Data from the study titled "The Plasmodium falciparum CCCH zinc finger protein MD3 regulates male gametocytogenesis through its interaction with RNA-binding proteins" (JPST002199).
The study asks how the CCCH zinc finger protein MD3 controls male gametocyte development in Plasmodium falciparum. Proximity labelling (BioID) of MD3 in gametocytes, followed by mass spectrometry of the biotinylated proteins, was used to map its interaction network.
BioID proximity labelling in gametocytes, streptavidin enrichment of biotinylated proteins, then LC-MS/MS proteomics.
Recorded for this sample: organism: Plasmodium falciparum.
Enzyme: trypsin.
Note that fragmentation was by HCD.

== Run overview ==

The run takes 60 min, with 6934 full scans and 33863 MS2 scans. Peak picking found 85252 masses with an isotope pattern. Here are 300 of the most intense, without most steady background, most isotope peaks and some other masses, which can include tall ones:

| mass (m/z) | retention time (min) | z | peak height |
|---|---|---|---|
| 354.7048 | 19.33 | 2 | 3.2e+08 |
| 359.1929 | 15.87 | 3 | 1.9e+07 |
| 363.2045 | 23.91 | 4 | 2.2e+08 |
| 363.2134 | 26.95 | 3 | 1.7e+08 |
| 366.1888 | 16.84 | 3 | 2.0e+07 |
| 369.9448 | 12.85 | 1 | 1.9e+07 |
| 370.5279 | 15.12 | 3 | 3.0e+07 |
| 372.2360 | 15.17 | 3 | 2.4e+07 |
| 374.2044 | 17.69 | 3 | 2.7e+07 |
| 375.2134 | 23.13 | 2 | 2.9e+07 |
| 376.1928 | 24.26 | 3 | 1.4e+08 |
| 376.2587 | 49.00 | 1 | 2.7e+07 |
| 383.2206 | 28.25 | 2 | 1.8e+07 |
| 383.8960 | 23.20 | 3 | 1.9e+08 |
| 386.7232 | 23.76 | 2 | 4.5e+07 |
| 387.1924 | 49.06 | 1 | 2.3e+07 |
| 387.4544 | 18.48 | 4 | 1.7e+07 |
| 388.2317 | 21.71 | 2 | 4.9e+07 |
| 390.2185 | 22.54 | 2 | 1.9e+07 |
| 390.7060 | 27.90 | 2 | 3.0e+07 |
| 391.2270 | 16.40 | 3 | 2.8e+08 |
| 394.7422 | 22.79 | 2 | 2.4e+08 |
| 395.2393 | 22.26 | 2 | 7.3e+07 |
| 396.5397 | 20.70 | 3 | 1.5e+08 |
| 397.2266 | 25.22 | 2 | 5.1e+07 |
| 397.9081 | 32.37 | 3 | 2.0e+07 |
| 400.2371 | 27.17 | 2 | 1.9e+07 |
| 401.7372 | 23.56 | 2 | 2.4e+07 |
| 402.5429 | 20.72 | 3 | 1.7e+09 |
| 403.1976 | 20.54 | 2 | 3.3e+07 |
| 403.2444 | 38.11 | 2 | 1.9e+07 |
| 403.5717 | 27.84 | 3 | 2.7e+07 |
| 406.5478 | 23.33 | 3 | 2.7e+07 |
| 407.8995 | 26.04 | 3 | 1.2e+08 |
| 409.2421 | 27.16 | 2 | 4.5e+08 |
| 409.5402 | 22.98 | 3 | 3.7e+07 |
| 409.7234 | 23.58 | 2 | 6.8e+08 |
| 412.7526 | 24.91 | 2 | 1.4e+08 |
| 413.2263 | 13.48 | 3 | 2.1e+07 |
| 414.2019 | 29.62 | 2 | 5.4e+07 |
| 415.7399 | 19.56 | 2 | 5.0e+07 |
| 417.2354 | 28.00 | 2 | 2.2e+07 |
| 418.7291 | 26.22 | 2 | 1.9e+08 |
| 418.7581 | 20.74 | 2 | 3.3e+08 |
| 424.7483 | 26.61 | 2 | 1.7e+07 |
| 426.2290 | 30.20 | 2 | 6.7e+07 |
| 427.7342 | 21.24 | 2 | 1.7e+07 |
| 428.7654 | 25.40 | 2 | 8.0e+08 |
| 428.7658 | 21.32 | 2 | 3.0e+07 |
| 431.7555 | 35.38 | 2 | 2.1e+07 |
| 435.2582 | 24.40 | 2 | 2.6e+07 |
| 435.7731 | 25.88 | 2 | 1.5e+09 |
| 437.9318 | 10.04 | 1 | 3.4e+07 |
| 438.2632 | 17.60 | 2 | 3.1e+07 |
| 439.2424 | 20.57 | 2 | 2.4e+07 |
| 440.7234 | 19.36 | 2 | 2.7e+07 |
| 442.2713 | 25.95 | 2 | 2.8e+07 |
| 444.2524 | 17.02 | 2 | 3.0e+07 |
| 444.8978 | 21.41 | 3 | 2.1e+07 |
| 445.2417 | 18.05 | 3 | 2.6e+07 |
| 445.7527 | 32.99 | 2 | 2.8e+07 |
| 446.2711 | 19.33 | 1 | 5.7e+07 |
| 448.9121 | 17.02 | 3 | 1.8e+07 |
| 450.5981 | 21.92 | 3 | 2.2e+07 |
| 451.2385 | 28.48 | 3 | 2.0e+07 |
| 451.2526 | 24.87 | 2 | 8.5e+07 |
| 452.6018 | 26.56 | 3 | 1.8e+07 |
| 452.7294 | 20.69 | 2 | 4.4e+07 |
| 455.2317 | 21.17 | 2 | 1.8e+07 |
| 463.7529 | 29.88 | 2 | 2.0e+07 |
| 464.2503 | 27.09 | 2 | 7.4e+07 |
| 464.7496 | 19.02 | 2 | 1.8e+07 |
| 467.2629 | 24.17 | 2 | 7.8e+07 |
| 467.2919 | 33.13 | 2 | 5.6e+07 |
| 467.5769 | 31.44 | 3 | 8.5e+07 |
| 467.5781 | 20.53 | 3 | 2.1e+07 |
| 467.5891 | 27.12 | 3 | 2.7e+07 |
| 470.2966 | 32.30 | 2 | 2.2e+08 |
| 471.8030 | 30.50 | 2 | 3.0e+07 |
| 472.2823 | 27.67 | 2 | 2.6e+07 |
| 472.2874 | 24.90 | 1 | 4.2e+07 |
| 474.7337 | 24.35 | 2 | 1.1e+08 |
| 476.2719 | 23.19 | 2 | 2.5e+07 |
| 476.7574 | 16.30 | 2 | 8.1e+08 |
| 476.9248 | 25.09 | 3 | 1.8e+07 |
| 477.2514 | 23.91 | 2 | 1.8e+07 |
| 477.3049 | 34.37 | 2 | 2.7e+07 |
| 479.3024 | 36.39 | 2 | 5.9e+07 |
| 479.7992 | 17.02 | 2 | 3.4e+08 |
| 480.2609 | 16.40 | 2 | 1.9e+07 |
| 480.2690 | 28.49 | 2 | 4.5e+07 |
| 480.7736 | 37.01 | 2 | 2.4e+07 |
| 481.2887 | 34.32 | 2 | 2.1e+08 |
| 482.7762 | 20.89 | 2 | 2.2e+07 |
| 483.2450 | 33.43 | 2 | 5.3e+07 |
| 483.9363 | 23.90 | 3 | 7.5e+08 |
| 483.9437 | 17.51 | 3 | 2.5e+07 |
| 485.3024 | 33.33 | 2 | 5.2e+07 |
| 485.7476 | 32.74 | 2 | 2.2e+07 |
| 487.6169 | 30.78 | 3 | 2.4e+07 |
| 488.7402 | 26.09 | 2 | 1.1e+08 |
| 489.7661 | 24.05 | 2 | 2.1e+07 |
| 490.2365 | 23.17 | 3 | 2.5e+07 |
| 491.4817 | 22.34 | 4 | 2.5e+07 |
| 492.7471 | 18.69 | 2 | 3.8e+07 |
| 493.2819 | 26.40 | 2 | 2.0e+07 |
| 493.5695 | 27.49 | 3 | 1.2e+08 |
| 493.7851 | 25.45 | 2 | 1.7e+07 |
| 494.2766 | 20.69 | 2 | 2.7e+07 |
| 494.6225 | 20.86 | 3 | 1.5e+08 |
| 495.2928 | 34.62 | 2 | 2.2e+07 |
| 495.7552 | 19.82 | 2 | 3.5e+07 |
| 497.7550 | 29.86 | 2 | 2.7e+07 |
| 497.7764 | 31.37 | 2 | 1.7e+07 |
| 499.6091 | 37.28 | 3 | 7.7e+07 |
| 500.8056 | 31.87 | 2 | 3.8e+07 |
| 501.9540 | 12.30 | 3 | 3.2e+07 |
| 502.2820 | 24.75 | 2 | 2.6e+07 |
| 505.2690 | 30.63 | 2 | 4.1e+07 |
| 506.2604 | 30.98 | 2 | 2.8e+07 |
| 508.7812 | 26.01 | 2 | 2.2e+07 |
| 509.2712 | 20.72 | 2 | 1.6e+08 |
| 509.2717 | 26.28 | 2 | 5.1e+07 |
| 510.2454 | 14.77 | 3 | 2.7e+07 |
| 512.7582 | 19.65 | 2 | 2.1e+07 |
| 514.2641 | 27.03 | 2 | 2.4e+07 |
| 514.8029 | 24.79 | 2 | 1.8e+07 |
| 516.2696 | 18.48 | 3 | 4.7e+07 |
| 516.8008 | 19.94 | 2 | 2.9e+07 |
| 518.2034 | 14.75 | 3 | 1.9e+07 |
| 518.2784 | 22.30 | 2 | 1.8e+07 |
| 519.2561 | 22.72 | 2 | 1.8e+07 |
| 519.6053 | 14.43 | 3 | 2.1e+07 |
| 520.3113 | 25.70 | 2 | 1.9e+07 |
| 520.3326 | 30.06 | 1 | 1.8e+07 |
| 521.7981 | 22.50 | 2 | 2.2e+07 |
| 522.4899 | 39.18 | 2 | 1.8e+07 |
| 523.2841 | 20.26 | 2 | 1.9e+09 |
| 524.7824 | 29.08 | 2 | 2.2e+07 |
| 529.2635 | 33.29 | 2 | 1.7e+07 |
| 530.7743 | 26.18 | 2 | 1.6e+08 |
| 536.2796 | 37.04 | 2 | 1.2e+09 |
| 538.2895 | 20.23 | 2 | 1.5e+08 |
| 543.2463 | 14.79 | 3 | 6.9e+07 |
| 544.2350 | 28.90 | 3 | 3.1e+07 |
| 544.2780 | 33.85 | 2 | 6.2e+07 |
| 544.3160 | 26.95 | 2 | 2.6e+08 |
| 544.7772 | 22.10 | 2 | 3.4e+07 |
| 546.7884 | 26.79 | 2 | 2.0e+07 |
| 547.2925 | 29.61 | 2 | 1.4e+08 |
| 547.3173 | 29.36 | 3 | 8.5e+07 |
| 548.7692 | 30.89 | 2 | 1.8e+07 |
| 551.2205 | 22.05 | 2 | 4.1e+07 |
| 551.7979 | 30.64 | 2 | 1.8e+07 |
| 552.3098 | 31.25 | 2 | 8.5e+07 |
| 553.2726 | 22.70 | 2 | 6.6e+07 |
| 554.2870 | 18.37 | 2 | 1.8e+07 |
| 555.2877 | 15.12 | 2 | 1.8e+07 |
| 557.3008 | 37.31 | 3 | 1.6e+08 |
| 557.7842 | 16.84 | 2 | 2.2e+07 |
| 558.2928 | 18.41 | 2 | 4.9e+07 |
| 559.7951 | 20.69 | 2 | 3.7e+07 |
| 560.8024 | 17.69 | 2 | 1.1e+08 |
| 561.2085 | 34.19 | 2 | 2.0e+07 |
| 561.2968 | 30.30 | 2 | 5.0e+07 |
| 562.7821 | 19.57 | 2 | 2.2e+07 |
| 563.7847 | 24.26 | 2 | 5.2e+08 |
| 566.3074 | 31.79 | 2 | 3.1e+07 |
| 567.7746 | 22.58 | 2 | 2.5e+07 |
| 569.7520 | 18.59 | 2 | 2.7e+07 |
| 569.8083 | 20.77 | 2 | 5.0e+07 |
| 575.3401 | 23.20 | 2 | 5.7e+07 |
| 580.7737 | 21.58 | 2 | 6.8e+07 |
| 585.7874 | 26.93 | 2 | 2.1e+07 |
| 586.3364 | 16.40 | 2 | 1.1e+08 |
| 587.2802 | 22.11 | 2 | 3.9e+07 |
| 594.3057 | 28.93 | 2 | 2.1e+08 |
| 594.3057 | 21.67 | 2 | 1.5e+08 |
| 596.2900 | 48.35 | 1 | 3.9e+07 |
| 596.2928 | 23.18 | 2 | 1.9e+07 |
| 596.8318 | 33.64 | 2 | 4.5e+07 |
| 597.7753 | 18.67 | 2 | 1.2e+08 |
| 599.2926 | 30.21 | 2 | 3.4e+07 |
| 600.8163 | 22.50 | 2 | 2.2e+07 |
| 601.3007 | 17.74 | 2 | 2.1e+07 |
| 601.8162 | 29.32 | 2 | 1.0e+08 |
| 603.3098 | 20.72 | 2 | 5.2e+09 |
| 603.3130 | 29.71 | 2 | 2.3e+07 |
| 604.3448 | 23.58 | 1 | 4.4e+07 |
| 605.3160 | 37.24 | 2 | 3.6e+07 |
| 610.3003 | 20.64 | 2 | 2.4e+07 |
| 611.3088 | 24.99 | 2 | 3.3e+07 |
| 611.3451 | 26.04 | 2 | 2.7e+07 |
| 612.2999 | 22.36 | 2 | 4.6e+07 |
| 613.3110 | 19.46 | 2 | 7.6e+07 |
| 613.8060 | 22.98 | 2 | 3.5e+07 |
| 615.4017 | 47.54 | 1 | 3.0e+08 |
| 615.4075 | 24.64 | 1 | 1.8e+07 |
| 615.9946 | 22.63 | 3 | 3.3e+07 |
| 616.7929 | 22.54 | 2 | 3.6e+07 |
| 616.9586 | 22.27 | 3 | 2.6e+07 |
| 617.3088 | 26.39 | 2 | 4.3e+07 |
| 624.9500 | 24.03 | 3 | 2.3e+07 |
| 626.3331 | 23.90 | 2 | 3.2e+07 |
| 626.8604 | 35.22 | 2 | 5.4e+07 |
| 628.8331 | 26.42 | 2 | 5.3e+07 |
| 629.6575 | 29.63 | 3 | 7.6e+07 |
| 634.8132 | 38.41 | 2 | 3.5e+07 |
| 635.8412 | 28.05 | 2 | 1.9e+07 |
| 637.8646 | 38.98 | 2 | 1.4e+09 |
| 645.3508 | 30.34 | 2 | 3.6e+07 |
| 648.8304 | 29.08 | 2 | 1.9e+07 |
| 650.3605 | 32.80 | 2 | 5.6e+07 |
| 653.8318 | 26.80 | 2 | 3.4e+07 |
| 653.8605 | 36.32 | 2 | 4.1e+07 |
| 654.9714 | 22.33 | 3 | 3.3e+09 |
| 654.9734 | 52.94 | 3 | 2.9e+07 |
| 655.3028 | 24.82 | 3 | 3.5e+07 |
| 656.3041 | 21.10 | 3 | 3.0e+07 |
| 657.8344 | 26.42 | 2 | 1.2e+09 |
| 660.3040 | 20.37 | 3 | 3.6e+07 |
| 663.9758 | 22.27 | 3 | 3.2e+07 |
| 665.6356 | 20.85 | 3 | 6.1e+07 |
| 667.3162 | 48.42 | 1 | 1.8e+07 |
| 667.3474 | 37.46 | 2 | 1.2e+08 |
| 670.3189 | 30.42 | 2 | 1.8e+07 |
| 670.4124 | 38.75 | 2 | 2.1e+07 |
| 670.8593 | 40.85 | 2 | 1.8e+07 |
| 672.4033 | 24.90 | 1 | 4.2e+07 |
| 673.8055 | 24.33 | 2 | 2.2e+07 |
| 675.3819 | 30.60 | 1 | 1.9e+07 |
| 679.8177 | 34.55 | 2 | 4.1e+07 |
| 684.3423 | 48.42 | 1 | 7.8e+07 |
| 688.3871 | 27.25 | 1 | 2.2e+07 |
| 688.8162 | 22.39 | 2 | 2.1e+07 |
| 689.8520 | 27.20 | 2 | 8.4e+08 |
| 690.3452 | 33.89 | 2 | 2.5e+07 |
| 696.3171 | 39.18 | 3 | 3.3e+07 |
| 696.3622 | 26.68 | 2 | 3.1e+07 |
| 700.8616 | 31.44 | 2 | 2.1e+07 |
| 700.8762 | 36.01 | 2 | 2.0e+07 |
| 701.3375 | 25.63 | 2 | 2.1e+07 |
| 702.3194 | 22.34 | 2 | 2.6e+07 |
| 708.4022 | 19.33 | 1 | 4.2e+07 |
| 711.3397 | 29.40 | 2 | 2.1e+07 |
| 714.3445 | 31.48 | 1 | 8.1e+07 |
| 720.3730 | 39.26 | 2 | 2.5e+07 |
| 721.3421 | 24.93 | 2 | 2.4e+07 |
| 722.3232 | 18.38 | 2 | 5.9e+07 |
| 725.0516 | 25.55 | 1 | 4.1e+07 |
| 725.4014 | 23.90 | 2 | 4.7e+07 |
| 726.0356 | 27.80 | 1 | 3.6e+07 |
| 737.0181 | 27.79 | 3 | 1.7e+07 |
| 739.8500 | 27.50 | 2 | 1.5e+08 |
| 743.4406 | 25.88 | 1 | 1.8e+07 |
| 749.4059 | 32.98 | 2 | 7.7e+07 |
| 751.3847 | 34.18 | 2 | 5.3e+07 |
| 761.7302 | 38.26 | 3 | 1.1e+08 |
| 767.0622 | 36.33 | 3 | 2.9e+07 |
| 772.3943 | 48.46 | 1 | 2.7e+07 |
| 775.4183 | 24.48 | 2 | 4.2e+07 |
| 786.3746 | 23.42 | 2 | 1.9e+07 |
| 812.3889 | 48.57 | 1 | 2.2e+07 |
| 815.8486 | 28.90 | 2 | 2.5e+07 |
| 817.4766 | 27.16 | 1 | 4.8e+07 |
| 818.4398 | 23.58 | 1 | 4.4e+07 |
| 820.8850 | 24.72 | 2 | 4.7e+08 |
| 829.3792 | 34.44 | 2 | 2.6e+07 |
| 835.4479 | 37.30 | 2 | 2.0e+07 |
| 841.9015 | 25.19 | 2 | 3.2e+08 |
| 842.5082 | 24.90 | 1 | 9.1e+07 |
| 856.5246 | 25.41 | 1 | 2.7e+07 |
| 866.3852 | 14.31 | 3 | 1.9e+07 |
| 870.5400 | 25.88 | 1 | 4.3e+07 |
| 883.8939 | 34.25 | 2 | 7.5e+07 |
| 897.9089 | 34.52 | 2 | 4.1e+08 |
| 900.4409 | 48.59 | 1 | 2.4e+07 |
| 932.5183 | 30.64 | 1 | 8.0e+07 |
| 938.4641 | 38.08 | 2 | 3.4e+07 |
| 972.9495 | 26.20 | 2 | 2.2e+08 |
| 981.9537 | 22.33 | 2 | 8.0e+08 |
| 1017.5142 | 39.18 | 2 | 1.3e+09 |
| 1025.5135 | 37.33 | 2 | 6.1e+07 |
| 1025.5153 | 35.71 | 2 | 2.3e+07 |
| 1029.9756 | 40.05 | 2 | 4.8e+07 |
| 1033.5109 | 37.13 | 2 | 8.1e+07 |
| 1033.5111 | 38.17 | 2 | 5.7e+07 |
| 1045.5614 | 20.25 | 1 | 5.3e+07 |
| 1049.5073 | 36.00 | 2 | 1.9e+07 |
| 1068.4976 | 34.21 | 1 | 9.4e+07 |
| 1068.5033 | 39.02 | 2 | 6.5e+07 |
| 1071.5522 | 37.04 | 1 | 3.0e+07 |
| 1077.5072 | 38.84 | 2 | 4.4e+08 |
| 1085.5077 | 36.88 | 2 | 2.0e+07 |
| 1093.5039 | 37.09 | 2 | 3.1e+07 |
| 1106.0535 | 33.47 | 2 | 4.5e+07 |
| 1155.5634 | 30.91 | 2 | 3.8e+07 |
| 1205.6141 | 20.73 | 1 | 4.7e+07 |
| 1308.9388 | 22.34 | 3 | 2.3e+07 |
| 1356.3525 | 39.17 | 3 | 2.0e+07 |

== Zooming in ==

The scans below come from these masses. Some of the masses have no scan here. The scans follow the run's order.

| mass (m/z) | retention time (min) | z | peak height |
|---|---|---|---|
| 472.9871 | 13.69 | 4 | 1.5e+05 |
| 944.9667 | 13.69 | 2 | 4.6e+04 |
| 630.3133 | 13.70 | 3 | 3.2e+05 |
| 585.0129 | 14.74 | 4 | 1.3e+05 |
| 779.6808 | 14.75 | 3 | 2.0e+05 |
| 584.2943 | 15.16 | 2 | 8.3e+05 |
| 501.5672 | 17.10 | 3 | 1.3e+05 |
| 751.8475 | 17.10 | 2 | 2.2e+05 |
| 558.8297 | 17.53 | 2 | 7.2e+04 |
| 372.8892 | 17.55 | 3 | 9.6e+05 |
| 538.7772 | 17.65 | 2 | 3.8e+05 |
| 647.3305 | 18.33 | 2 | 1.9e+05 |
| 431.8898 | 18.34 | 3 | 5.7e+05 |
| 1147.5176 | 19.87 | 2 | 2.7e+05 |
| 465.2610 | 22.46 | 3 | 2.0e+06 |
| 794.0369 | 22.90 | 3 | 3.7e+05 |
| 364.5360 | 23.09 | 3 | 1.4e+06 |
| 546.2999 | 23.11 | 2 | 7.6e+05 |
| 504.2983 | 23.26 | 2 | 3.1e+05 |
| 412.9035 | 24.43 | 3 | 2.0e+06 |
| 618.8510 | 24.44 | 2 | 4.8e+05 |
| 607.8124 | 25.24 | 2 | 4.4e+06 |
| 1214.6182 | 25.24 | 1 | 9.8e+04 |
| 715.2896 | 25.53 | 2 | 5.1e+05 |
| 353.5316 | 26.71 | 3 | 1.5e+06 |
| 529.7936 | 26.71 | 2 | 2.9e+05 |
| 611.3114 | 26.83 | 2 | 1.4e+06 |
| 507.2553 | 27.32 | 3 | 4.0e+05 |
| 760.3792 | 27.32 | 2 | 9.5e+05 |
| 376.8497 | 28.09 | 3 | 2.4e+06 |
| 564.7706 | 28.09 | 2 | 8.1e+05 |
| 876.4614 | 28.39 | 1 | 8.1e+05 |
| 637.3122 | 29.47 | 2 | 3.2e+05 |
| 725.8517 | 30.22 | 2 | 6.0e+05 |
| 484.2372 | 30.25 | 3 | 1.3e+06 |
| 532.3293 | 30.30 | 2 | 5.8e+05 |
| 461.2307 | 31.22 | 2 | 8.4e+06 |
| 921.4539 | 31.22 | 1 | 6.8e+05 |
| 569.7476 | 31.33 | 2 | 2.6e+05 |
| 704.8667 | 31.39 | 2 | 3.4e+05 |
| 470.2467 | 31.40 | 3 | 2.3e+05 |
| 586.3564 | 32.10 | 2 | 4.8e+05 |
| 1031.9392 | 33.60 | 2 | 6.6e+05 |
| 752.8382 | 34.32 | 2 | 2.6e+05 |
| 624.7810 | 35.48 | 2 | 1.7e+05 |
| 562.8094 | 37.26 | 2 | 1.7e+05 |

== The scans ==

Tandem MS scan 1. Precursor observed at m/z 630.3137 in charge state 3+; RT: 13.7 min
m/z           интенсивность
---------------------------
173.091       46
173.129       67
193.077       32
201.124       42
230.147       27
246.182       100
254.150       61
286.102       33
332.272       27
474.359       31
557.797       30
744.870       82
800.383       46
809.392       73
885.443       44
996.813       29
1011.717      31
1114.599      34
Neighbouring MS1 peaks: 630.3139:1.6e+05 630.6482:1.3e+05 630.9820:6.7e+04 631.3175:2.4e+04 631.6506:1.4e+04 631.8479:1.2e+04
Peak labels: 246.182 (y2 +VK), 885.443 (y8), 557.797 (y10++ +TK), 744.870 (y14++), 809.392 (y15++ +E), 173.091 (b2 +AT), 800.383 (y15-H2O++), 254.150 (b3-H2O), 173.129 (TV-CO internal), 201.124 (TV internal)
ID: ATVEDSTATKGQHTTDVK
Confidence in the match: 90%

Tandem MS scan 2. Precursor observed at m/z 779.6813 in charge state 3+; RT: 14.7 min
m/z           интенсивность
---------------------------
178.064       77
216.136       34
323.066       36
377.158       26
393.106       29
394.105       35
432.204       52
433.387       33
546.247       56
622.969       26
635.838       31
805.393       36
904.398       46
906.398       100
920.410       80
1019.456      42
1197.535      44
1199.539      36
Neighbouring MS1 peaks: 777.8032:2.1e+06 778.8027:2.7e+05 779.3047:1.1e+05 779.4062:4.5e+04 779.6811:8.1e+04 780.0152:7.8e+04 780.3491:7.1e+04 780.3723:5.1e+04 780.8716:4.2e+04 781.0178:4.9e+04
Peak labels: 432.204 (y3 +PC[Carbamidomethyl]R), 546.247 (y4 +N), 805.393 (y6 +MK), 920.410 (y7 +D), 216.136 (b2 +SK)
ID: SKSGANENSNNNTVDMKNPC[Carbamidomethyl]R
Confidence in the match: 90%

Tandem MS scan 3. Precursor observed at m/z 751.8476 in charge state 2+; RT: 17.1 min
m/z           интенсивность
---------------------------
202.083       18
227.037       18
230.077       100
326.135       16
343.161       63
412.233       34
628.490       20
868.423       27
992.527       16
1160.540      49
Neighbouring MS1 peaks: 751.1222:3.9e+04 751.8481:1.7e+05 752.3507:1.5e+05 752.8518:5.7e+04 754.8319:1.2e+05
Peak labels: 412.233 (y3 +HQK), 868.423 (y7), 1160.540 (y9 +YE), 230.077 (b2 +ND), 343.161 (b3 +I), 326.135 (b3-NH3), 202.083 (a2)
ID: NDIYEDNNIHQK
Confidence in the match: 90%

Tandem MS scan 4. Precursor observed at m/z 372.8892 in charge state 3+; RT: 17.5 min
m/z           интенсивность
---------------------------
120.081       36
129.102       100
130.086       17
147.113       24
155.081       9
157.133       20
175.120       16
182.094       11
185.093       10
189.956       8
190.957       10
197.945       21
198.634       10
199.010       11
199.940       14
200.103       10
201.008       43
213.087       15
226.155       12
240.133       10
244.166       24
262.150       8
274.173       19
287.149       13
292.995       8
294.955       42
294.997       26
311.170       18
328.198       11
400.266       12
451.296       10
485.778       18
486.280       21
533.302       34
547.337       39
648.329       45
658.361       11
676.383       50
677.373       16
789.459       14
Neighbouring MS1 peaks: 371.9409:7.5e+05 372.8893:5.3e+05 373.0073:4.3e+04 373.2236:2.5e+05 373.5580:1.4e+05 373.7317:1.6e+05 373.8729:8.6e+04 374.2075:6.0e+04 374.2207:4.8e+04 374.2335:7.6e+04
Peak labels: 147.113 (y1 +K), 244.166 (y2 +P), 400.266 (y3 +R), 547.337 (y4 +F), 274.173 (y4++), 676.383 (y5 +E), 789.459 (y6 +I), 328.198 (b3 +KQA), 485.778 (b8++), 129.102 (y1-H2O), 130.086 (y1-NH3), 226.155 (y2-H2O), 658.361 (y5-H2O), 240.133 (b2-NH3), 120.081 (b2-H2O++), 311.170 (b3-NH3), 486.280 (b8++ 13C)
ID: KQAIEFRPK
Confidence in the match: 99%

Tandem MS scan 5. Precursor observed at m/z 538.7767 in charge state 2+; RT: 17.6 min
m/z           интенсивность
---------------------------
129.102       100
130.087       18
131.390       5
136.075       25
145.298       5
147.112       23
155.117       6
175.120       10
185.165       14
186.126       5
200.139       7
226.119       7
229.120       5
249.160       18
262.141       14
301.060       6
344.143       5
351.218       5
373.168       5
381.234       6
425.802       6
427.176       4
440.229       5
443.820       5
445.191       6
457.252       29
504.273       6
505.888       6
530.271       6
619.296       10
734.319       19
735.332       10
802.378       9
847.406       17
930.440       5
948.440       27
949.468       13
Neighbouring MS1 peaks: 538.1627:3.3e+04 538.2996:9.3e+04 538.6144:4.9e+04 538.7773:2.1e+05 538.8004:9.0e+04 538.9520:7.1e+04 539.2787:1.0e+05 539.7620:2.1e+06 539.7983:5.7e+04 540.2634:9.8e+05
Peak labels: 147.112 (y1 +K), 262.141 (y2 +D), 504.273 (y4 +LE), 619.296 (y5 +D), 734.319 (y6 +D), 847.406 (y7 +I), 948.440 (y8 +T), 930.440 (b8), 129.102 (y1-H2O), 130.087 (y1-NH3), 373.168 (y3-H2O), 530.271 (parent-NH3++), 344.143 (IDD internal), 445.191 (TIDD internal)
ID: KTIDDLEDK
Confidence in the match: 99%

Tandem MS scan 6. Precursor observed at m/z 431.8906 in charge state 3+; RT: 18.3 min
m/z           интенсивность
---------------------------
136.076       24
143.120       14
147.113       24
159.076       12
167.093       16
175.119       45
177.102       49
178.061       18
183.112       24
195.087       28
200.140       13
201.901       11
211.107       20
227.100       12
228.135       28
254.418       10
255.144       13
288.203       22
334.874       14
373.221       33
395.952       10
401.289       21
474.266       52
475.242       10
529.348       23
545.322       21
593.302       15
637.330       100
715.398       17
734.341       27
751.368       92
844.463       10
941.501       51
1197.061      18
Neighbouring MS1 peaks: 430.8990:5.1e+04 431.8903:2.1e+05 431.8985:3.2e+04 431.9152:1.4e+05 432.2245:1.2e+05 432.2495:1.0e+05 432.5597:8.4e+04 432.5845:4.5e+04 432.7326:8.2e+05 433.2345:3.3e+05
Peak labels: 175.119 (y1 +R), 288.203 (y2 +I), 401.289 (y3 +I), 529.348 (y4 +Q), 715.398 (y6 +GE), 844.463 (y7 +E), 941.501 (y8 +P), 159.076 (b2 +SA)
ID: SAGHPEGEQIIR
Confidence in the match: 99%

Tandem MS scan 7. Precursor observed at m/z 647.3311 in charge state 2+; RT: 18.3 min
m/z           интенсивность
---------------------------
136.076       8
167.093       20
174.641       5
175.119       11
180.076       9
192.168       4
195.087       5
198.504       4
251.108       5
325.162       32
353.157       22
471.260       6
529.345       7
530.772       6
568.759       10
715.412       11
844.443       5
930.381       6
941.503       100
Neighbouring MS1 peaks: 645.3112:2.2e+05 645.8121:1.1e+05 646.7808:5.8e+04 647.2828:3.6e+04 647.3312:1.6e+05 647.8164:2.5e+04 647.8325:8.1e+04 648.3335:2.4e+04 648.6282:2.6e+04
The same neutral mass as scan 6, in a different charge state and at about the same time. The peaks in common include scan 6's y1, y4, y6, y7 and y8.
Peak labels: 175.119 (y1 +R), 529.345 (y4 +QII), 715.412 (y6 +GE), 844.443 (y7 +E), 941.503 (y8 +P), 471.260 (y8++), 353.157 (b4), 325.162 (a4), 167.093 (GH-CO internal), 195.087 (GH internal)
ID: SAGHPEGEQIIR
Confidence in the match: 90%

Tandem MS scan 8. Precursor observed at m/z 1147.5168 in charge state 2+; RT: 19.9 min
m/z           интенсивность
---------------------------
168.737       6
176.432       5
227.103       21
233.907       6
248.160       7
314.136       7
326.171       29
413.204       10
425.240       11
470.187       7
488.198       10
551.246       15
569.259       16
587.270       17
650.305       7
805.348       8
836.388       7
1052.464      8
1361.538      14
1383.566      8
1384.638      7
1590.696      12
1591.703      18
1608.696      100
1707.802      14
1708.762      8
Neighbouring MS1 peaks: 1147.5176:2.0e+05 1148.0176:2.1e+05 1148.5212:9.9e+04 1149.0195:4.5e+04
Peak labels: 248.160 (y2 +TK), 836.388 (y8), 1052.464 (y10 +SE), 1383.566 (y13 +ETT), 1608.696 (y15 +PQ), 488.198 (b5), 587.270 (b6 +V), 1590.696 (y15-H2O), 1591.703 (y15-NH3), 470.187 (b5-H2O), 569.259 (b6-H2O), 227.103 (PE internal), 314.136 (SPE internal), 326.171 (PEV internal), 413.204 (SPEV internal), 425.240 (PEVV internal)
ID: SSSPEVVPQETTSENGSSQDTK
Confidence in the match: 90%

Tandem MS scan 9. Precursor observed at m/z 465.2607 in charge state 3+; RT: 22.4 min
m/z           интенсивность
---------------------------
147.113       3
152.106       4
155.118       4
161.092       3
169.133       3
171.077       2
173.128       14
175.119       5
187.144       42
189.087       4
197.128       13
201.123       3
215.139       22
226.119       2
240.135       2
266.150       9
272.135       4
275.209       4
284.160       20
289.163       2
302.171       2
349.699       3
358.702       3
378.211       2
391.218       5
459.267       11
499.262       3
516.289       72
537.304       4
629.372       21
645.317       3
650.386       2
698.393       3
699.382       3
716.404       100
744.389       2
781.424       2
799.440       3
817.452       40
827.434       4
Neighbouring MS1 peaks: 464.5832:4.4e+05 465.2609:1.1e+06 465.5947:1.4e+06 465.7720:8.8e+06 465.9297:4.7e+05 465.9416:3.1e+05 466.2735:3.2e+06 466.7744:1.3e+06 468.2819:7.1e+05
Peak labels: 147.113 (y1 +K), 275.209 (y2 +K), 537.304 (y4 +FD), 650.386 (y5 +I), 189.087 (b2 +ST), 645.317 (b6), 744.389 (b7 +V), 171.077 (b2-H2O), 161.092 (a2)
ID: STNKVDVIFDKK
Confidence in the match: 90%
Looks chimeric with: ITSIGGINR, charge 2, m/z 465.77; its peaks: 175.119 (y1), 215.139 (b2), 289.163 (y2), 302.171 (b3), 459.267 (y4), 516.289 (y5), 629.372 (y6), 716.404 (y7), 817.452 (y8)

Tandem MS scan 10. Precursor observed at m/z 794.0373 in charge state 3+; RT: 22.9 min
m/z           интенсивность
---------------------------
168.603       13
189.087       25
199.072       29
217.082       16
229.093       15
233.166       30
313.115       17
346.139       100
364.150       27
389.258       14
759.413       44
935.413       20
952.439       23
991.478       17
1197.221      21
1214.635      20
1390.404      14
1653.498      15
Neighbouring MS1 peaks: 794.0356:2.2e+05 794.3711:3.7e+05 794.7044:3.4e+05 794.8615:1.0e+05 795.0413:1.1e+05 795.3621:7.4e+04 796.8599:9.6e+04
Peak labels: 389.258 (y3 +NKK), 759.413 (y6 +NQQ), 1214.635 (y10), 952.439 (y16++), 217.082 (b2 +DT), 364.150 (b3 +F), 199.072 (b2-H2O), 346.139 (b3-H2O), 189.087 (a2), 229.093 (NN internal)
ID: DTFINNTNDMNNNINQQNKK
Confidence in the match: 90%

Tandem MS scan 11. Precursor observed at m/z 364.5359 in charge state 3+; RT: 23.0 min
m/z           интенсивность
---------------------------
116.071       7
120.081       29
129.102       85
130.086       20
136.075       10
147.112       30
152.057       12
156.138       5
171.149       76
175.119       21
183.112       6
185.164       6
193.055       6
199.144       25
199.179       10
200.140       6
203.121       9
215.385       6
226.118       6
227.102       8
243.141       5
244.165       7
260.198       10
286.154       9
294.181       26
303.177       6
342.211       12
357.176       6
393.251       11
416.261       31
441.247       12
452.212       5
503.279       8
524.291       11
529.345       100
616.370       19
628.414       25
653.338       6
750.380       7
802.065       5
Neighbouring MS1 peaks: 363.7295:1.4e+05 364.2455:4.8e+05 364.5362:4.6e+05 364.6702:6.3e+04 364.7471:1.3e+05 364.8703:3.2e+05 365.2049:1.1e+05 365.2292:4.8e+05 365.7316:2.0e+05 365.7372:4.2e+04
Peak labels: 147.112 (y1 +K), 294.181 (y2 +F), 393.251 (y3 +V), 524.291 (y4 +M), 653.338 (y5 +E), 750.380 (y6 +P), 342.211 (b3 +VKN), 129.102 (y1-H2O), 130.086 (y1-NH3), 120.081 (imm(F))
ID: VKNPEMVFK
Confidence in the match: 99%

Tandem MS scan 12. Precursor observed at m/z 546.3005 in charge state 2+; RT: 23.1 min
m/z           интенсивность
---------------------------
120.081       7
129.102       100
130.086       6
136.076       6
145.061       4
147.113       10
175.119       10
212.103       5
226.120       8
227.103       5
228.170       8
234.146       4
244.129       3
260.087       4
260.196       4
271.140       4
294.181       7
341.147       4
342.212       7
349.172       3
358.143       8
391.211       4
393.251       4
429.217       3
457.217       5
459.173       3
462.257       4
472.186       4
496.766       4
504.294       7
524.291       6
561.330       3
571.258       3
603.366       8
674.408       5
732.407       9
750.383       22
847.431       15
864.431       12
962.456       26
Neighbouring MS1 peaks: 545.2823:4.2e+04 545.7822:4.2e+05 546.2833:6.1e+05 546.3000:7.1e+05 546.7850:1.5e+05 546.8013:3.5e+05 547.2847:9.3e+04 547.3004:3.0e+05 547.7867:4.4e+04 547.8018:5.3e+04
The same neutral mass as scan 11, at another charge and at about the same time. Shared peaks include that scan's b3, y1, y2, y3, y4 and y6.
Peak labels: 147.113 (y1 +K), 294.181 (y2 +F), 393.251 (y3 +V), 524.291 (y4 +M), 750.383 (y6 +PE), 864.431 (y7 +N), 496.766 (y8++ +K), 228.170 (b2 +VK), 342.212 (b3 +N), 129.102 (y1-H2O), 130.086 (y1-NH3), 341.147 (NPE internal), 358.143 (PEM internal), 472.186 (NPEM internal), 120.081 (imm(F))
ID: VKNPEMVFK
Confidence in the match: 99%

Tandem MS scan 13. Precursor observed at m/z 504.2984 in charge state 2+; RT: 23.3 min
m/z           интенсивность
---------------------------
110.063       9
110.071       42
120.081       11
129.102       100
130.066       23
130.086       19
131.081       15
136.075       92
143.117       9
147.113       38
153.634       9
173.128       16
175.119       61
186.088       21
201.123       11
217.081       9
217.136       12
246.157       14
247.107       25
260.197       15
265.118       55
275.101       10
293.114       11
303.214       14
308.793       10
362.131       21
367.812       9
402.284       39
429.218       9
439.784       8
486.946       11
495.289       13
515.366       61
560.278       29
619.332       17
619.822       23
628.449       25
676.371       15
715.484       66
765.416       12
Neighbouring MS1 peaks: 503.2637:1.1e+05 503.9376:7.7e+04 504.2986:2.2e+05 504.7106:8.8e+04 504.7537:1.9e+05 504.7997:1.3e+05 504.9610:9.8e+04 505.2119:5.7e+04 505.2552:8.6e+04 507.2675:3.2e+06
Peak labels: 175.119 (y1 +R), 303.214 (y2 +K), 402.284 (y3 +V), 515.366 (y4 +I), 628.449 (y5 +L), 715.484 (y6 +S), 293.114 (b2 +EY), 275.101 (b2-H2O), 362.131 (b3-H2O), 265.118 (a2), 495.289 (parent-H2O++), 173.128 (SL-CO internal), 201.123 (SL internal), 136.075 (imm(Y))
ID: EYSLIVKR
Confidence in the match: 99%

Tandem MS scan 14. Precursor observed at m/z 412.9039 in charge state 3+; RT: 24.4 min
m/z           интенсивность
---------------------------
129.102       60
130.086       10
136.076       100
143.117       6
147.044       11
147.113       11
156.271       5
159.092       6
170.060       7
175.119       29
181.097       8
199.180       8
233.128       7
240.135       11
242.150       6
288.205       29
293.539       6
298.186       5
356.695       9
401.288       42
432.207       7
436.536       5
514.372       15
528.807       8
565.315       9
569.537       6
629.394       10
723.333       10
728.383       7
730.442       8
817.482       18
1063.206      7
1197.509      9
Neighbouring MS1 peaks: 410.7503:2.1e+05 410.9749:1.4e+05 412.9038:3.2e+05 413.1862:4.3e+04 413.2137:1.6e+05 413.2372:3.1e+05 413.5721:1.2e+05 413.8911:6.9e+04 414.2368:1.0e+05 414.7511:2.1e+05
Peak labels: 175.119 (y1 +R), 288.205 (y2 +I), 401.288 (y3 +L), 514.372 (y4 +L), 629.394 (y5 +D), 730.442 (y6 +T), 817.482 (y7 +S), 723.333 (b6), 528.807 (y9-NH3++), 432.207 (KSTD internal), 136.076 (imm(Y))
ID: YQKSTDLLIR
Confidence in the match: 99%

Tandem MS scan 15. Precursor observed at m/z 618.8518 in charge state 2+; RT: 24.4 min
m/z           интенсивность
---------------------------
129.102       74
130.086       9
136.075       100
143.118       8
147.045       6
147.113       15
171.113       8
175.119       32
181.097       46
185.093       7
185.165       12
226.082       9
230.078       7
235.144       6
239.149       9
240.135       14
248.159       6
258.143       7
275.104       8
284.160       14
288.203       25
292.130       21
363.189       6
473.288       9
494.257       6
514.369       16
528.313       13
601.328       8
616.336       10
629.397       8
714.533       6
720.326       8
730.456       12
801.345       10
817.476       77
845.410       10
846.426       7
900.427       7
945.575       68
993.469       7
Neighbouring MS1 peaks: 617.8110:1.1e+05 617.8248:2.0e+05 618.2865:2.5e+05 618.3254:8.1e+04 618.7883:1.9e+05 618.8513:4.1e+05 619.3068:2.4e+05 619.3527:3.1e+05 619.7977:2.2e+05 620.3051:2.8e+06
Same neutral mass as scan 14, in a different charge state and at about the same time. Recurring here: that scan's y1, y2, y4, y5, y6 and y7.
Peak labels: 175.119 (y1 +R), 288.203 (y2 +I), 514.369 (y4 +LL), 629.397 (y5 +D), 730.456 (y6 +T), 817.476 (y7 +S), 945.575 (y8 +K), 473.288 (y8++), 292.130 (b2 +YQ), 528.313 (y9-H2O++), 275.104 (b2-NH3), 136.075 (imm(Y))
ID: YQKSTDLLIR
Confidence in the match: 99%

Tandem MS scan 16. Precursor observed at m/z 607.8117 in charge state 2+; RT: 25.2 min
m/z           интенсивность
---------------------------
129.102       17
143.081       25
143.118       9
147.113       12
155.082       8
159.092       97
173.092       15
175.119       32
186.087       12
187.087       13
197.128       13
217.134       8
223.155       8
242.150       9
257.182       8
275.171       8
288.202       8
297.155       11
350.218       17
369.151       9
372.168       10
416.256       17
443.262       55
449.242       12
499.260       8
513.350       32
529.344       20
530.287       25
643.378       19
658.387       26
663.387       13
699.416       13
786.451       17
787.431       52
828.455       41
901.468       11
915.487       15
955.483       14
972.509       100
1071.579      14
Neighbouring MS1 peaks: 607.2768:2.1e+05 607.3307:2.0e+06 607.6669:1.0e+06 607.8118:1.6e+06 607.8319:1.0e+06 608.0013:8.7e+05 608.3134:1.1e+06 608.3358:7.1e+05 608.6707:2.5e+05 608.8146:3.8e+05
Peak labels: 147.113 (y1 +K), 275.171 (y2 +Q), 443.262 (y4 +PA), 530.287 (y5 +S), 643.378 (y6 +L), 828.455 (y8 +GQ), 129.102 (y1-H2O), 499.260 (y9-NH3++), 369.151 (b3-H2O), 173.092 (a2), 297.155 (PAQ internal), 372.168 (WGQ internal), 159.092 (imm(W))
ID: EAWGQLSPAQK
Confidence in the match: 99%

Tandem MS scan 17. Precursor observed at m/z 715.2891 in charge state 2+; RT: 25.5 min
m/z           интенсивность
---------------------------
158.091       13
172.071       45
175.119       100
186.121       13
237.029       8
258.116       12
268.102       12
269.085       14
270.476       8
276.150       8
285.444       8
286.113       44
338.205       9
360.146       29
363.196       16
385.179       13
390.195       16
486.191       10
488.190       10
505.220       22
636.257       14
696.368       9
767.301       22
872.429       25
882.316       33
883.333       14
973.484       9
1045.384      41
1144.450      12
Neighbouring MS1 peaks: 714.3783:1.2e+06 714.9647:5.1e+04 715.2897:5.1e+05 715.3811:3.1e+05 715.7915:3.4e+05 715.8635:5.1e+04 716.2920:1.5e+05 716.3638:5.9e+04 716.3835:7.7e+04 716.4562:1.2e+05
Peak labels: 276.150 (y2 +EK), 390.195 (y3 +N), 505.220 (y4 +D), 636.257 (y5 +M), 767.301 (y6 +M), 882.316 (y7 +D), 1045.384 (y8 +Y), 1144.450 (y9 +V), 172.071 (b2 +NG), 286.113 (b3 +N), 385.179 (b4 +V), 488.190 (y4-NH3), 268.102 (b3-H2O), 269.085 (b3-NH3), 258.116 (a3)
ID: NGNVYDMMDNEK
Confidence in the match: 99%

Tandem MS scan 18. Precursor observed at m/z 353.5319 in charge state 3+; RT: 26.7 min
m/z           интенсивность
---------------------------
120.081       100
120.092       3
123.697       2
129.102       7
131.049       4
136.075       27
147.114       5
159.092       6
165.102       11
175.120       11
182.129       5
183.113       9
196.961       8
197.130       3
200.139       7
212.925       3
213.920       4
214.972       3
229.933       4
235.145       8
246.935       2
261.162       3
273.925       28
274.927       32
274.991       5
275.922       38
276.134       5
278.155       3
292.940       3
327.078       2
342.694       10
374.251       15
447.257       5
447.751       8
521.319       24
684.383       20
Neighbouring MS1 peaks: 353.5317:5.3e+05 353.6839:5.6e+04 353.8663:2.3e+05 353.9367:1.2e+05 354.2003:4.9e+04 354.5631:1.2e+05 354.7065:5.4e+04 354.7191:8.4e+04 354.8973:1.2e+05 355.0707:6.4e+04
Peak labels: 175.120 (y1 +R), 374.251 (y3 +AK), 521.319 (y4 +F), 261.162 (y4++), 684.383 (y5 +Y), 342.694 (y5++), 276.134 (b2 +FQ), 447.751 (y7-NH3++), 200.139 (AK internal), 120.081 (imm(F)), 136.075 (imm(Y))
ID: FQVYFAKR
Confidence in the match: 99%

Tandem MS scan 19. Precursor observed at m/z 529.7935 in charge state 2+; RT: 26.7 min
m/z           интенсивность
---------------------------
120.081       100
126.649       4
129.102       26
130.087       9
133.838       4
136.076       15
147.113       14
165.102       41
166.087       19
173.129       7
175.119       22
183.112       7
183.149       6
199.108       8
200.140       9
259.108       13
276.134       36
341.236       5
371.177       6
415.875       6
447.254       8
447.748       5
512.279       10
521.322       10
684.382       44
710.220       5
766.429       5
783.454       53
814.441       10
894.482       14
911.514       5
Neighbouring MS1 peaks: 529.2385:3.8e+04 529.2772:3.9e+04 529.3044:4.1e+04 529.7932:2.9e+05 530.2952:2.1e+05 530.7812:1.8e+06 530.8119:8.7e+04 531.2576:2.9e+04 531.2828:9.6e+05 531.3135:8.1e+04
The same neutral mass as scan 18, in a different charge state and at about the same time. Shared peaks include that scan's b2, y1, y4 and y5.
Peak labels: 175.119 (y1 +R), 521.322 (y4 +FAK), 684.382 (y5 +Y), 783.454 (y6 +V), 911.514 (y7 +Q), 276.134 (b2 +FQ), 766.429 (y6-NH3), 894.482 (y7-NH3), 447.748 (y7-NH3++), 259.108 (b2-NH3), 200.140 (AK internal), 120.081 (imm(F)), 136.076 (imm(Y))
ID: FQVYFAKR
Confidence in the match: 99%

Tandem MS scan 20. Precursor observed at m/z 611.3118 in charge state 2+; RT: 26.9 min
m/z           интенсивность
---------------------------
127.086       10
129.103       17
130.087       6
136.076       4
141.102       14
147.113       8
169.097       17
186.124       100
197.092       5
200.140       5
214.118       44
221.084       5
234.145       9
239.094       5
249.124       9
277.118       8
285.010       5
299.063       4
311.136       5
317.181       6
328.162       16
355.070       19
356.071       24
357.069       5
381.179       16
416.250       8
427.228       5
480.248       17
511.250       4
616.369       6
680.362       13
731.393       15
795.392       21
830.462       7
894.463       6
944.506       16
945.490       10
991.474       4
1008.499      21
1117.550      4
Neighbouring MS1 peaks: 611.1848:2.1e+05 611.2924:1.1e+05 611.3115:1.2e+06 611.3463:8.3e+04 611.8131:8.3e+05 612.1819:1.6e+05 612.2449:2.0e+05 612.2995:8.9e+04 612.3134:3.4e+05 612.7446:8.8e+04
Peak labels: 147.113 (y1 +K), 234.145 (y2 +S), 381.179 (y3 +M[Oxidation]), 480.248 (y4 +V), 680.362 (y6 +SI), 795.392 (y7 +D), 894.463 (y8 +V), 1008.499 (y9 +N), 214.118 (b2 +NV), 328.162 (b3 +N), 427.228 (b4 +V), 129.103 (y1-H2O), 130.087 (y1-NH3), 317.181 (y3-CH4SO), 416.250 (y4-CH4SO), 616.369 (y6-CH4SO), 731.393 (y7-CH4SO), 830.462 (y8-CH4SO), 944.506 (y9-CH4SO), 991.474 (y9-NH3), 197.092 (b2-NH3), 311.136 (b3-NH3), 186.124 (a2)
ID: NVNVDSIVM[Oxidation]SK
Confidence in the match: 99%

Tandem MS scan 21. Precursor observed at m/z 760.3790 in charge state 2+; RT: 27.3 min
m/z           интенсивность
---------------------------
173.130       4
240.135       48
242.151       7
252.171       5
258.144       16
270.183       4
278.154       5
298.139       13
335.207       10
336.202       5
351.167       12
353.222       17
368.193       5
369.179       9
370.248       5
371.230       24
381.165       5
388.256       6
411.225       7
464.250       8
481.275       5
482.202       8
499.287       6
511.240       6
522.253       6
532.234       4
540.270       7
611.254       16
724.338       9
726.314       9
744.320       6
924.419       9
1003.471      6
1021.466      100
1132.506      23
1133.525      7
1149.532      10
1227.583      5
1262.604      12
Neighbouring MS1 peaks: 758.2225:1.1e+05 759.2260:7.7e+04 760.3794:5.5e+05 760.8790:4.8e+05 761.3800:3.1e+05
Peak labels: 278.154 (y2 +MK), 381.165 (y3 +C), 611.254 (y5 +ET), 724.338 (y6 +I), 924.419 (y8 +AE), 1021.466 (y9 +P), 511.240 (y9++), 1149.532 (y10 +Q), 1262.604 (y11 +L), 258.144 (b2 +EK), 371.230 (b3 +L), 499.287 (b4 +Q), 1003.471 (y9-H2O), 1132.506 (y10-NH3), 240.135 (b2-H2O), 353.222 (b3-H2O), 481.275 (b4-H2O), 242.151 (LQ internal), 298.139 (PAE internal), 370.248 (KLQ internal), 411.225 (PAEI internal), 540.270 (PAEIE internal)
ID: EKLQPAEIETCMK
Confidence in the match: 99%

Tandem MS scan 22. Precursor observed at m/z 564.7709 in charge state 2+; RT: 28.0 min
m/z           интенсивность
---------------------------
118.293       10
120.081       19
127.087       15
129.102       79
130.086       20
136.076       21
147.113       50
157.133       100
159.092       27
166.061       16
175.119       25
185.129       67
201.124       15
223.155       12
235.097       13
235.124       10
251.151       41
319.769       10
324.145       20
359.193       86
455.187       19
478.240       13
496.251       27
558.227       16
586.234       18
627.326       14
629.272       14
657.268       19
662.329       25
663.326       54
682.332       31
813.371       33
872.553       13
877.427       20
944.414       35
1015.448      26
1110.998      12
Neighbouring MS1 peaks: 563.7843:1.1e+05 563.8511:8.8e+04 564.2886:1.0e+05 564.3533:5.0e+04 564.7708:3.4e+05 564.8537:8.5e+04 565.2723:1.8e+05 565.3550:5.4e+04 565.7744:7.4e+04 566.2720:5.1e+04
Peak labels: 147.113 (y1 +K), 359.193 (y3 +PD), 496.251 (y4 +H), 682.332 (y5 +W), 813.371 (y6 +M), 944.414 (y7 +M), 1015.448 (y8 +A), 185.129 (b2 +LA), 129.102 (y1-H2O), 130.086 (y1-NH3), 478.240 (y4-H2O), 157.133 (a2), 324.145 (WH internal), 455.187 (MWH internal), 159.092 (imm(W))
ID: LAMMWHPDK
Confidence in the match: 99%

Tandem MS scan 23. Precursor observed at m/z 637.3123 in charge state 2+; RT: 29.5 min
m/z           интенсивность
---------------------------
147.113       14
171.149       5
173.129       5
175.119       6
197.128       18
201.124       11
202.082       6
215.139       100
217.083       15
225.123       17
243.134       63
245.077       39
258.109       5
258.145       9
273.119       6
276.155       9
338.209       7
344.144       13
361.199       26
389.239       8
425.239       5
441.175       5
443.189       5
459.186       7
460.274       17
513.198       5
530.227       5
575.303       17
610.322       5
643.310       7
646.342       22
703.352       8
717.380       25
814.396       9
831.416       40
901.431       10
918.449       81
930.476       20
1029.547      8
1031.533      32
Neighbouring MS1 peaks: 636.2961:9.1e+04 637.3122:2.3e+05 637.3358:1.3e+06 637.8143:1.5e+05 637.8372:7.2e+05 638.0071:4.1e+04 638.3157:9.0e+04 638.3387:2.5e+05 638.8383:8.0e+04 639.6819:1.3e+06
Peak labels: 175.119 (y1 +R), 361.199 (y2 +W), 703.352 (y5 +NID), 831.416 (y6 +Q), 930.476 (y7 +V), 1029.547 (y8 +V), 245.077 (b2 +DE), 344.144 (b3 +V), 814.396 (y6-NH3), 217.083 (a2)
ID: DEVVQNIDWR
Confidence in the match: 99%

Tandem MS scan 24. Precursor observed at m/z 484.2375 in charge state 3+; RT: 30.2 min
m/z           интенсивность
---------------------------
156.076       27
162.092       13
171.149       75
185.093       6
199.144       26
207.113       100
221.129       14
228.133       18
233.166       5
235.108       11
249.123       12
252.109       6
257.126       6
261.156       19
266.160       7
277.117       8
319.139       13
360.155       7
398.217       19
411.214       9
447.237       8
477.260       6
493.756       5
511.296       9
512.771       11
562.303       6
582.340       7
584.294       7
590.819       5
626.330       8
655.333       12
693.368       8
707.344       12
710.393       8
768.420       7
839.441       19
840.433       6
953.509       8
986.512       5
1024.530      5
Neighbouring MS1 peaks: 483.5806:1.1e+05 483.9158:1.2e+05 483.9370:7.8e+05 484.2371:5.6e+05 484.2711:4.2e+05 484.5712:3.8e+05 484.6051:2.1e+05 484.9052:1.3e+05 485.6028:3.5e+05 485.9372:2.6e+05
Peak labels: 261.156 (y2 +NK), 398.217 (y3 +H), 511.296 (y4 +L), 582.340 (y5 +A), 710.393 (y6 +Q), 839.441 (y7 +E), 986.512 (y8 +F), 493.756 (y8++), 235.108 (b2 +SF), 693.368 (y6-NH3), 411.214 (y7-H2O++), 207.113 (a2)
ID: SFETFEQALHNK
Confidence in the match: 99%
Looks chimeric with: VVAGVANALAHKYH, charge 3, m/z 483.94; its peaks: 156.076 (y1), 199.144 (b2), 319.139 (y2), 447.237 (y3), 584.294 (y4), 655.333 (y5), 768.420 (y6), 1024.530 (y9)

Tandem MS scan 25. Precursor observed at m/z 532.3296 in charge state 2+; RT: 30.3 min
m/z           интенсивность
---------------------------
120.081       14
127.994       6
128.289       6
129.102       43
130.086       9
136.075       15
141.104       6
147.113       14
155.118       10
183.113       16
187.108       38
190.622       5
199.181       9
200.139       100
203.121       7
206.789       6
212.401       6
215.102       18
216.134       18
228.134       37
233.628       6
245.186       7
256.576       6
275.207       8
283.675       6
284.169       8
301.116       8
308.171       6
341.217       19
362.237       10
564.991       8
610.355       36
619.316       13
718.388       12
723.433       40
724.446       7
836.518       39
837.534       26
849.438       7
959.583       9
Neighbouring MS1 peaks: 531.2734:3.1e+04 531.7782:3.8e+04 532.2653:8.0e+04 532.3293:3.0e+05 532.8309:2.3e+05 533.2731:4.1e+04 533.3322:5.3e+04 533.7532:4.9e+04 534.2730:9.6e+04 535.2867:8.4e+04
Peak labels: 147.113 (y1 +K), 275.207 (y2 +K), 362.237 (y3 +S), 610.355 (y5 +TF), 723.433 (y6 +I), 836.518 (y7 +L), 228.134 (b2 +NL), 341.217 (b3 +L), 129.102 (y1-H2O), 130.086 (y1-NH3), 200.139 (a2), 216.134 (SK internal), 120.081 (imm(F))
ID: NLLITFSKK
Confidence in the match: 99%

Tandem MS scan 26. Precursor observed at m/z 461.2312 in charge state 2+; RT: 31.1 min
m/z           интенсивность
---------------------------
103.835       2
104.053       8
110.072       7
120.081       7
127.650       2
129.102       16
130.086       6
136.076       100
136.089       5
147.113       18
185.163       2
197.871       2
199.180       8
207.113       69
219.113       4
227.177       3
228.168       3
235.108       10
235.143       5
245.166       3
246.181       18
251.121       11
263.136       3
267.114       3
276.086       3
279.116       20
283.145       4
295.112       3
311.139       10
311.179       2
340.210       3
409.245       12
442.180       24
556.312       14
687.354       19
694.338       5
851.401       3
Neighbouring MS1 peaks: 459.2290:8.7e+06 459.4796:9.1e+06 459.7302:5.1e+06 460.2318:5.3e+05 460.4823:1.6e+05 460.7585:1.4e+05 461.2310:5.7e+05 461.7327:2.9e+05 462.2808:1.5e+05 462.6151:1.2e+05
Peak labels: 147.113 (y1 +K), 246.181 (y2 +V), 409.245 (y3 +Y), 556.312 (y4 +F), 687.354 (y5 +M), 235.108 (b2 +AY), 129.102 (y1-H2O), 130.086 (y1-NH3), 207.113 (a2), 251.121 (MF-CO internal), 267.114 (YM-CO internal), 279.116 (MF internal), 283.145 (FY-CO internal), 295.112 (YM internal), 311.139 (FY internal), 442.180 (YMF internal), 104.053 (imm(M)), 120.081 (imm(F)), 136.076 (imm(Y))
ID: AYMFYVK
Confidence in the match: 99%

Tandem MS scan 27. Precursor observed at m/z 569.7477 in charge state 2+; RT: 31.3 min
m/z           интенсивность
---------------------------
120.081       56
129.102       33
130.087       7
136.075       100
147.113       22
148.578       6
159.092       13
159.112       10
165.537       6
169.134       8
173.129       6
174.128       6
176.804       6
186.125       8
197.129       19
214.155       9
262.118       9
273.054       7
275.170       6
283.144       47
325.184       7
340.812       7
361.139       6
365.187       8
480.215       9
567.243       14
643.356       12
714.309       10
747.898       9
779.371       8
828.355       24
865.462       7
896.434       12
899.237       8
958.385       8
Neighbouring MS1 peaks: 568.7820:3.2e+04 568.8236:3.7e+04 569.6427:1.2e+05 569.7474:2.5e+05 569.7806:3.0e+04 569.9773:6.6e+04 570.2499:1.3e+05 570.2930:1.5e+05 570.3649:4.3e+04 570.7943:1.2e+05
Peak labels: 147.113 (y1 +K), 365.187 (y3 +MS), 480.215 (y4 +D), 567.243 (y5 +S), 714.309 (y6 +F), 828.355 (y7 +N), 129.102 (y1-H2O), 130.087 (y1-NH3), 958.385 (y8-NH3), 283.144 (a2), 262.118 (FN internal), 120.081 (imm(F)), 136.075 (imm(Y))
ID: YFNFSDMSK
Confidence in the match: 99%

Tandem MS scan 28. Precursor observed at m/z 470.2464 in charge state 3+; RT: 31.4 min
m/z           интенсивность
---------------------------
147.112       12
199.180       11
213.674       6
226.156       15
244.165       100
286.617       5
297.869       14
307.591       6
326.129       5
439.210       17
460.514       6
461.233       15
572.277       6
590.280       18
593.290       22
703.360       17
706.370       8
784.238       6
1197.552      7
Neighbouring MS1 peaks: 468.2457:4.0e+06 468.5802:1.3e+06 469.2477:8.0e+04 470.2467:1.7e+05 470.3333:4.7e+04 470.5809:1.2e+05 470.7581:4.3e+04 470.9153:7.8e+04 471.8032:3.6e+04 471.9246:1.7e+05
Peak labels: 147.112 (y1 +K), 461.233 (y4 +GQE), 590.280 (y5 +E), 703.360 (y6 +L), 326.129 (b3 +HGM), 439.210 (b4 +L), 593.290 (b6 +PG), 706.370 (b7 +L), 572.277 (y5-H2O)
ID: HGMLPGLLEGQEK
Confidence in the match: 99%

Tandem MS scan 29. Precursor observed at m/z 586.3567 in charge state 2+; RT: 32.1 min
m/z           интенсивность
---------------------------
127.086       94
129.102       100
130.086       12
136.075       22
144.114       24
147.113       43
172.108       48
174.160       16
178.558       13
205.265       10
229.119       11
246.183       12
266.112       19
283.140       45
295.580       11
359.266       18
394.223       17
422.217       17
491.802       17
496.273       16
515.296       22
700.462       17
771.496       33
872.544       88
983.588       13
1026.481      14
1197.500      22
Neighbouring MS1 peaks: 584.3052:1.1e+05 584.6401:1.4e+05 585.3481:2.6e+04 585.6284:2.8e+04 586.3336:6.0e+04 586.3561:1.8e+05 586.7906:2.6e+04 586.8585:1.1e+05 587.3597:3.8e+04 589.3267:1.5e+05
Peak labels: nothing assigned
ID: not identified

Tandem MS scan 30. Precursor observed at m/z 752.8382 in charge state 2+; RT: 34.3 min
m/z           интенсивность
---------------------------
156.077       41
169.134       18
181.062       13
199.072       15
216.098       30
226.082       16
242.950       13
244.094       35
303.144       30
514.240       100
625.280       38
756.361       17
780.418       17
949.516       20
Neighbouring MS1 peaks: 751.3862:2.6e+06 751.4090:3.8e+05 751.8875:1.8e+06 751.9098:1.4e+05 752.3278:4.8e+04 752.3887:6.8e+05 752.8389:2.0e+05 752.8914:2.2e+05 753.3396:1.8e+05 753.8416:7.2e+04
Peak labels: 156.077 (y1 +H), 303.144 (y2 +F), 514.240 (y4 +PN), 756.361 (y6 +LE), 244.094 (b2 +NE), 625.280 (y5-H2O), 226.082 (b2-H2O), 216.098 (a2)
ID: NEYDNLLEPNFH
Confidence in the match: 90%

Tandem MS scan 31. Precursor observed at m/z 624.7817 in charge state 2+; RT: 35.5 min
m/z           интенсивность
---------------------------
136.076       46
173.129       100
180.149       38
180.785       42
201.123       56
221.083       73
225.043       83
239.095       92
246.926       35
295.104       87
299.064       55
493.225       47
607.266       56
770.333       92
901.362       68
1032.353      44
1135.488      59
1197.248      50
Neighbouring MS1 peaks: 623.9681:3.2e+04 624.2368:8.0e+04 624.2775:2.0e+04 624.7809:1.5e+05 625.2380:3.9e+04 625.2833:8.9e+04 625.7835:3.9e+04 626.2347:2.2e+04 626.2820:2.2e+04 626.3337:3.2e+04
Peak labels: 493.225 (y3 +C[Carbamidomethyl]WK), 607.266 (y4 +N), 770.333 (y5 +Y), 901.362 (y6 +M), 1135.488 (y8 +SF), 201.123 (b2 +LS), 173.129 (a2), 136.076 (imm(Y))
ID: LSFMYNC[Carbamidomethyl]WK
Confidence in the match: 99%

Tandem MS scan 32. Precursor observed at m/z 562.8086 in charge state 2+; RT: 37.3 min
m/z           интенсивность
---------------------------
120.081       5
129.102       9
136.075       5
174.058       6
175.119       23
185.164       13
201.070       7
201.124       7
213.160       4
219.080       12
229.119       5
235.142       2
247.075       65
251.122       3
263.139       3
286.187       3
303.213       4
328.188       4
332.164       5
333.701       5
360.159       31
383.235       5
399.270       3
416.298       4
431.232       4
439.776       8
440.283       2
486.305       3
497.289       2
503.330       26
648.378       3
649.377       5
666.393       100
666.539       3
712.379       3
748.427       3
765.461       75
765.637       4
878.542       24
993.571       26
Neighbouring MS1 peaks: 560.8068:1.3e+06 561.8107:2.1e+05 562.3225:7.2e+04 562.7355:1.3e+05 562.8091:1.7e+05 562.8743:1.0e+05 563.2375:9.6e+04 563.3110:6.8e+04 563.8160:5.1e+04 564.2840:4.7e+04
Peak labels: 175.119 (y1 +R), 303.213 (y2 +K), 416.298 (y3 +L), 503.330 (y4 +S), 666.393 (y5 +Y), 333.701 (y5++), 765.461 (y6 +V), 383.235 (y6++), 878.542 (y7 +I), 439.776 (y7++), 993.571 (y8 +D), 497.289 (y8++), 247.075 (b2 +MD), 360.159 (b3 +I), 286.187 (y2-NH3), 399.270 (y3-NH3), 486.305 (y4-NH3), 648.378 (y5-H2O), 219.080 (a2), 332.164 (a3), 185.164 (IV-CO internal), 201.124 (SL internal), 213.160 (IV internal), 229.119 (DI internal), 235.142 (VY-CO internal), 263.139 (VY internal), 328.188 (DIV internal), 136.075 (imm(Y))
ID: MDIVYSLKR
Confidence in the match: 99%

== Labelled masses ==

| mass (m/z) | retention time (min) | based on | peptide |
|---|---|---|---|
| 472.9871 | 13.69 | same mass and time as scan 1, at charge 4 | ATVEDSTATKGQHTTDVK |
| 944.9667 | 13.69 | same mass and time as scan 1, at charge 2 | ATVEDSTATKGQHTTDVK |
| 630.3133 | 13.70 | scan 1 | ATVEDSTATKGQHTTDVK |
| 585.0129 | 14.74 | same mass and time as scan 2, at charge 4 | SKSGANENSNNNTVDMKNPC[Carbamidomethyl]R |
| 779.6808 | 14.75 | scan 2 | SKSGANENSNNNTVDMKNPC[Carbamidomethyl]R |
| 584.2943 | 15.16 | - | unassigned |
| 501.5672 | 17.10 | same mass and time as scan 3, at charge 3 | NDIYEDNNIHQK |
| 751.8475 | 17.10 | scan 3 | NDIYEDNNIHQK |
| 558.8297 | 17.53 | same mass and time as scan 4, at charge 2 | KQAIEFRPK |
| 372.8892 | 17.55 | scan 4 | KQAIEFRPK |
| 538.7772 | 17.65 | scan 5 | KTIDDLEDK |
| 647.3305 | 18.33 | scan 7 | SAGHPEGEQIIR |
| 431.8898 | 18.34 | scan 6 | SAGHPEGEQIIR |
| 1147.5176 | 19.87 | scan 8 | SSSPEVVPQETTSENGSSQDTK |
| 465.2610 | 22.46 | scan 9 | STNKVDVIFDKK |
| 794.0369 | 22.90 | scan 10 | DTFINNTNDMNNNINQQNKK |
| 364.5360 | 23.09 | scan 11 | VKNPEMVFK |
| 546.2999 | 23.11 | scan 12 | VKNPEMVFK |
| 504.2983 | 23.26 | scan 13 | EYSLIVKR |
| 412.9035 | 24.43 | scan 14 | YQKSTDLLIR |
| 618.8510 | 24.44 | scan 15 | YQKSTDLLIR |
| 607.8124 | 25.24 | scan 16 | EAWGQLSPAQK |
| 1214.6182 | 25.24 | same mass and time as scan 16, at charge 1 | EAWGQLSPAQK |
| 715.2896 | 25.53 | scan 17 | NGNVYDMMDNEK |
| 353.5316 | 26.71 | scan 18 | FQVYFAKR |
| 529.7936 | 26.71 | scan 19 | FQVYFAKR |
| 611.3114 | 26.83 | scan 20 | NVNVDSIVM[Oxidation]SK |
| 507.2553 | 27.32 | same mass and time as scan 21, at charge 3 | EKLQPAEIETCMK |
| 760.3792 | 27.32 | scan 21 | EKLQPAEIETCMK |
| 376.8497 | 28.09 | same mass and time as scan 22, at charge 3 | LAMMWHPDK |
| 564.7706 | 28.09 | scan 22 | LAMMWHPDK |
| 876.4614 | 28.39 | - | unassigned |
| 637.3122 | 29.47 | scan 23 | DEVVQNIDWR |
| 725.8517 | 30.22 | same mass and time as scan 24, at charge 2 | SFETFEQALHNK |
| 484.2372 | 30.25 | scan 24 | SFETFEQALHNK |
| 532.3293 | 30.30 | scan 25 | NLLITFSKK |
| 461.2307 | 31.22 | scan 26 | AYMFYVK |
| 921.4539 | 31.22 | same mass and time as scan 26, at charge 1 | AYMFYVK |
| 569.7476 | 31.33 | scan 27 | YFNFSDMSK |
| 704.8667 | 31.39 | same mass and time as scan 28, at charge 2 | HGMLPGLLEGQEK |
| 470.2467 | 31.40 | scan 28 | HGMLPGLLEGQEK |
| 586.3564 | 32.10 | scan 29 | unassigned |
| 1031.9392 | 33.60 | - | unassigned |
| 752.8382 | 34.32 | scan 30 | NEYDNLLEPNFH |
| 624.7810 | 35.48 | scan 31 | LSFMYNC[Carbamidomethyl]WK |
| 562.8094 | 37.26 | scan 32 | MDIVYSLKR |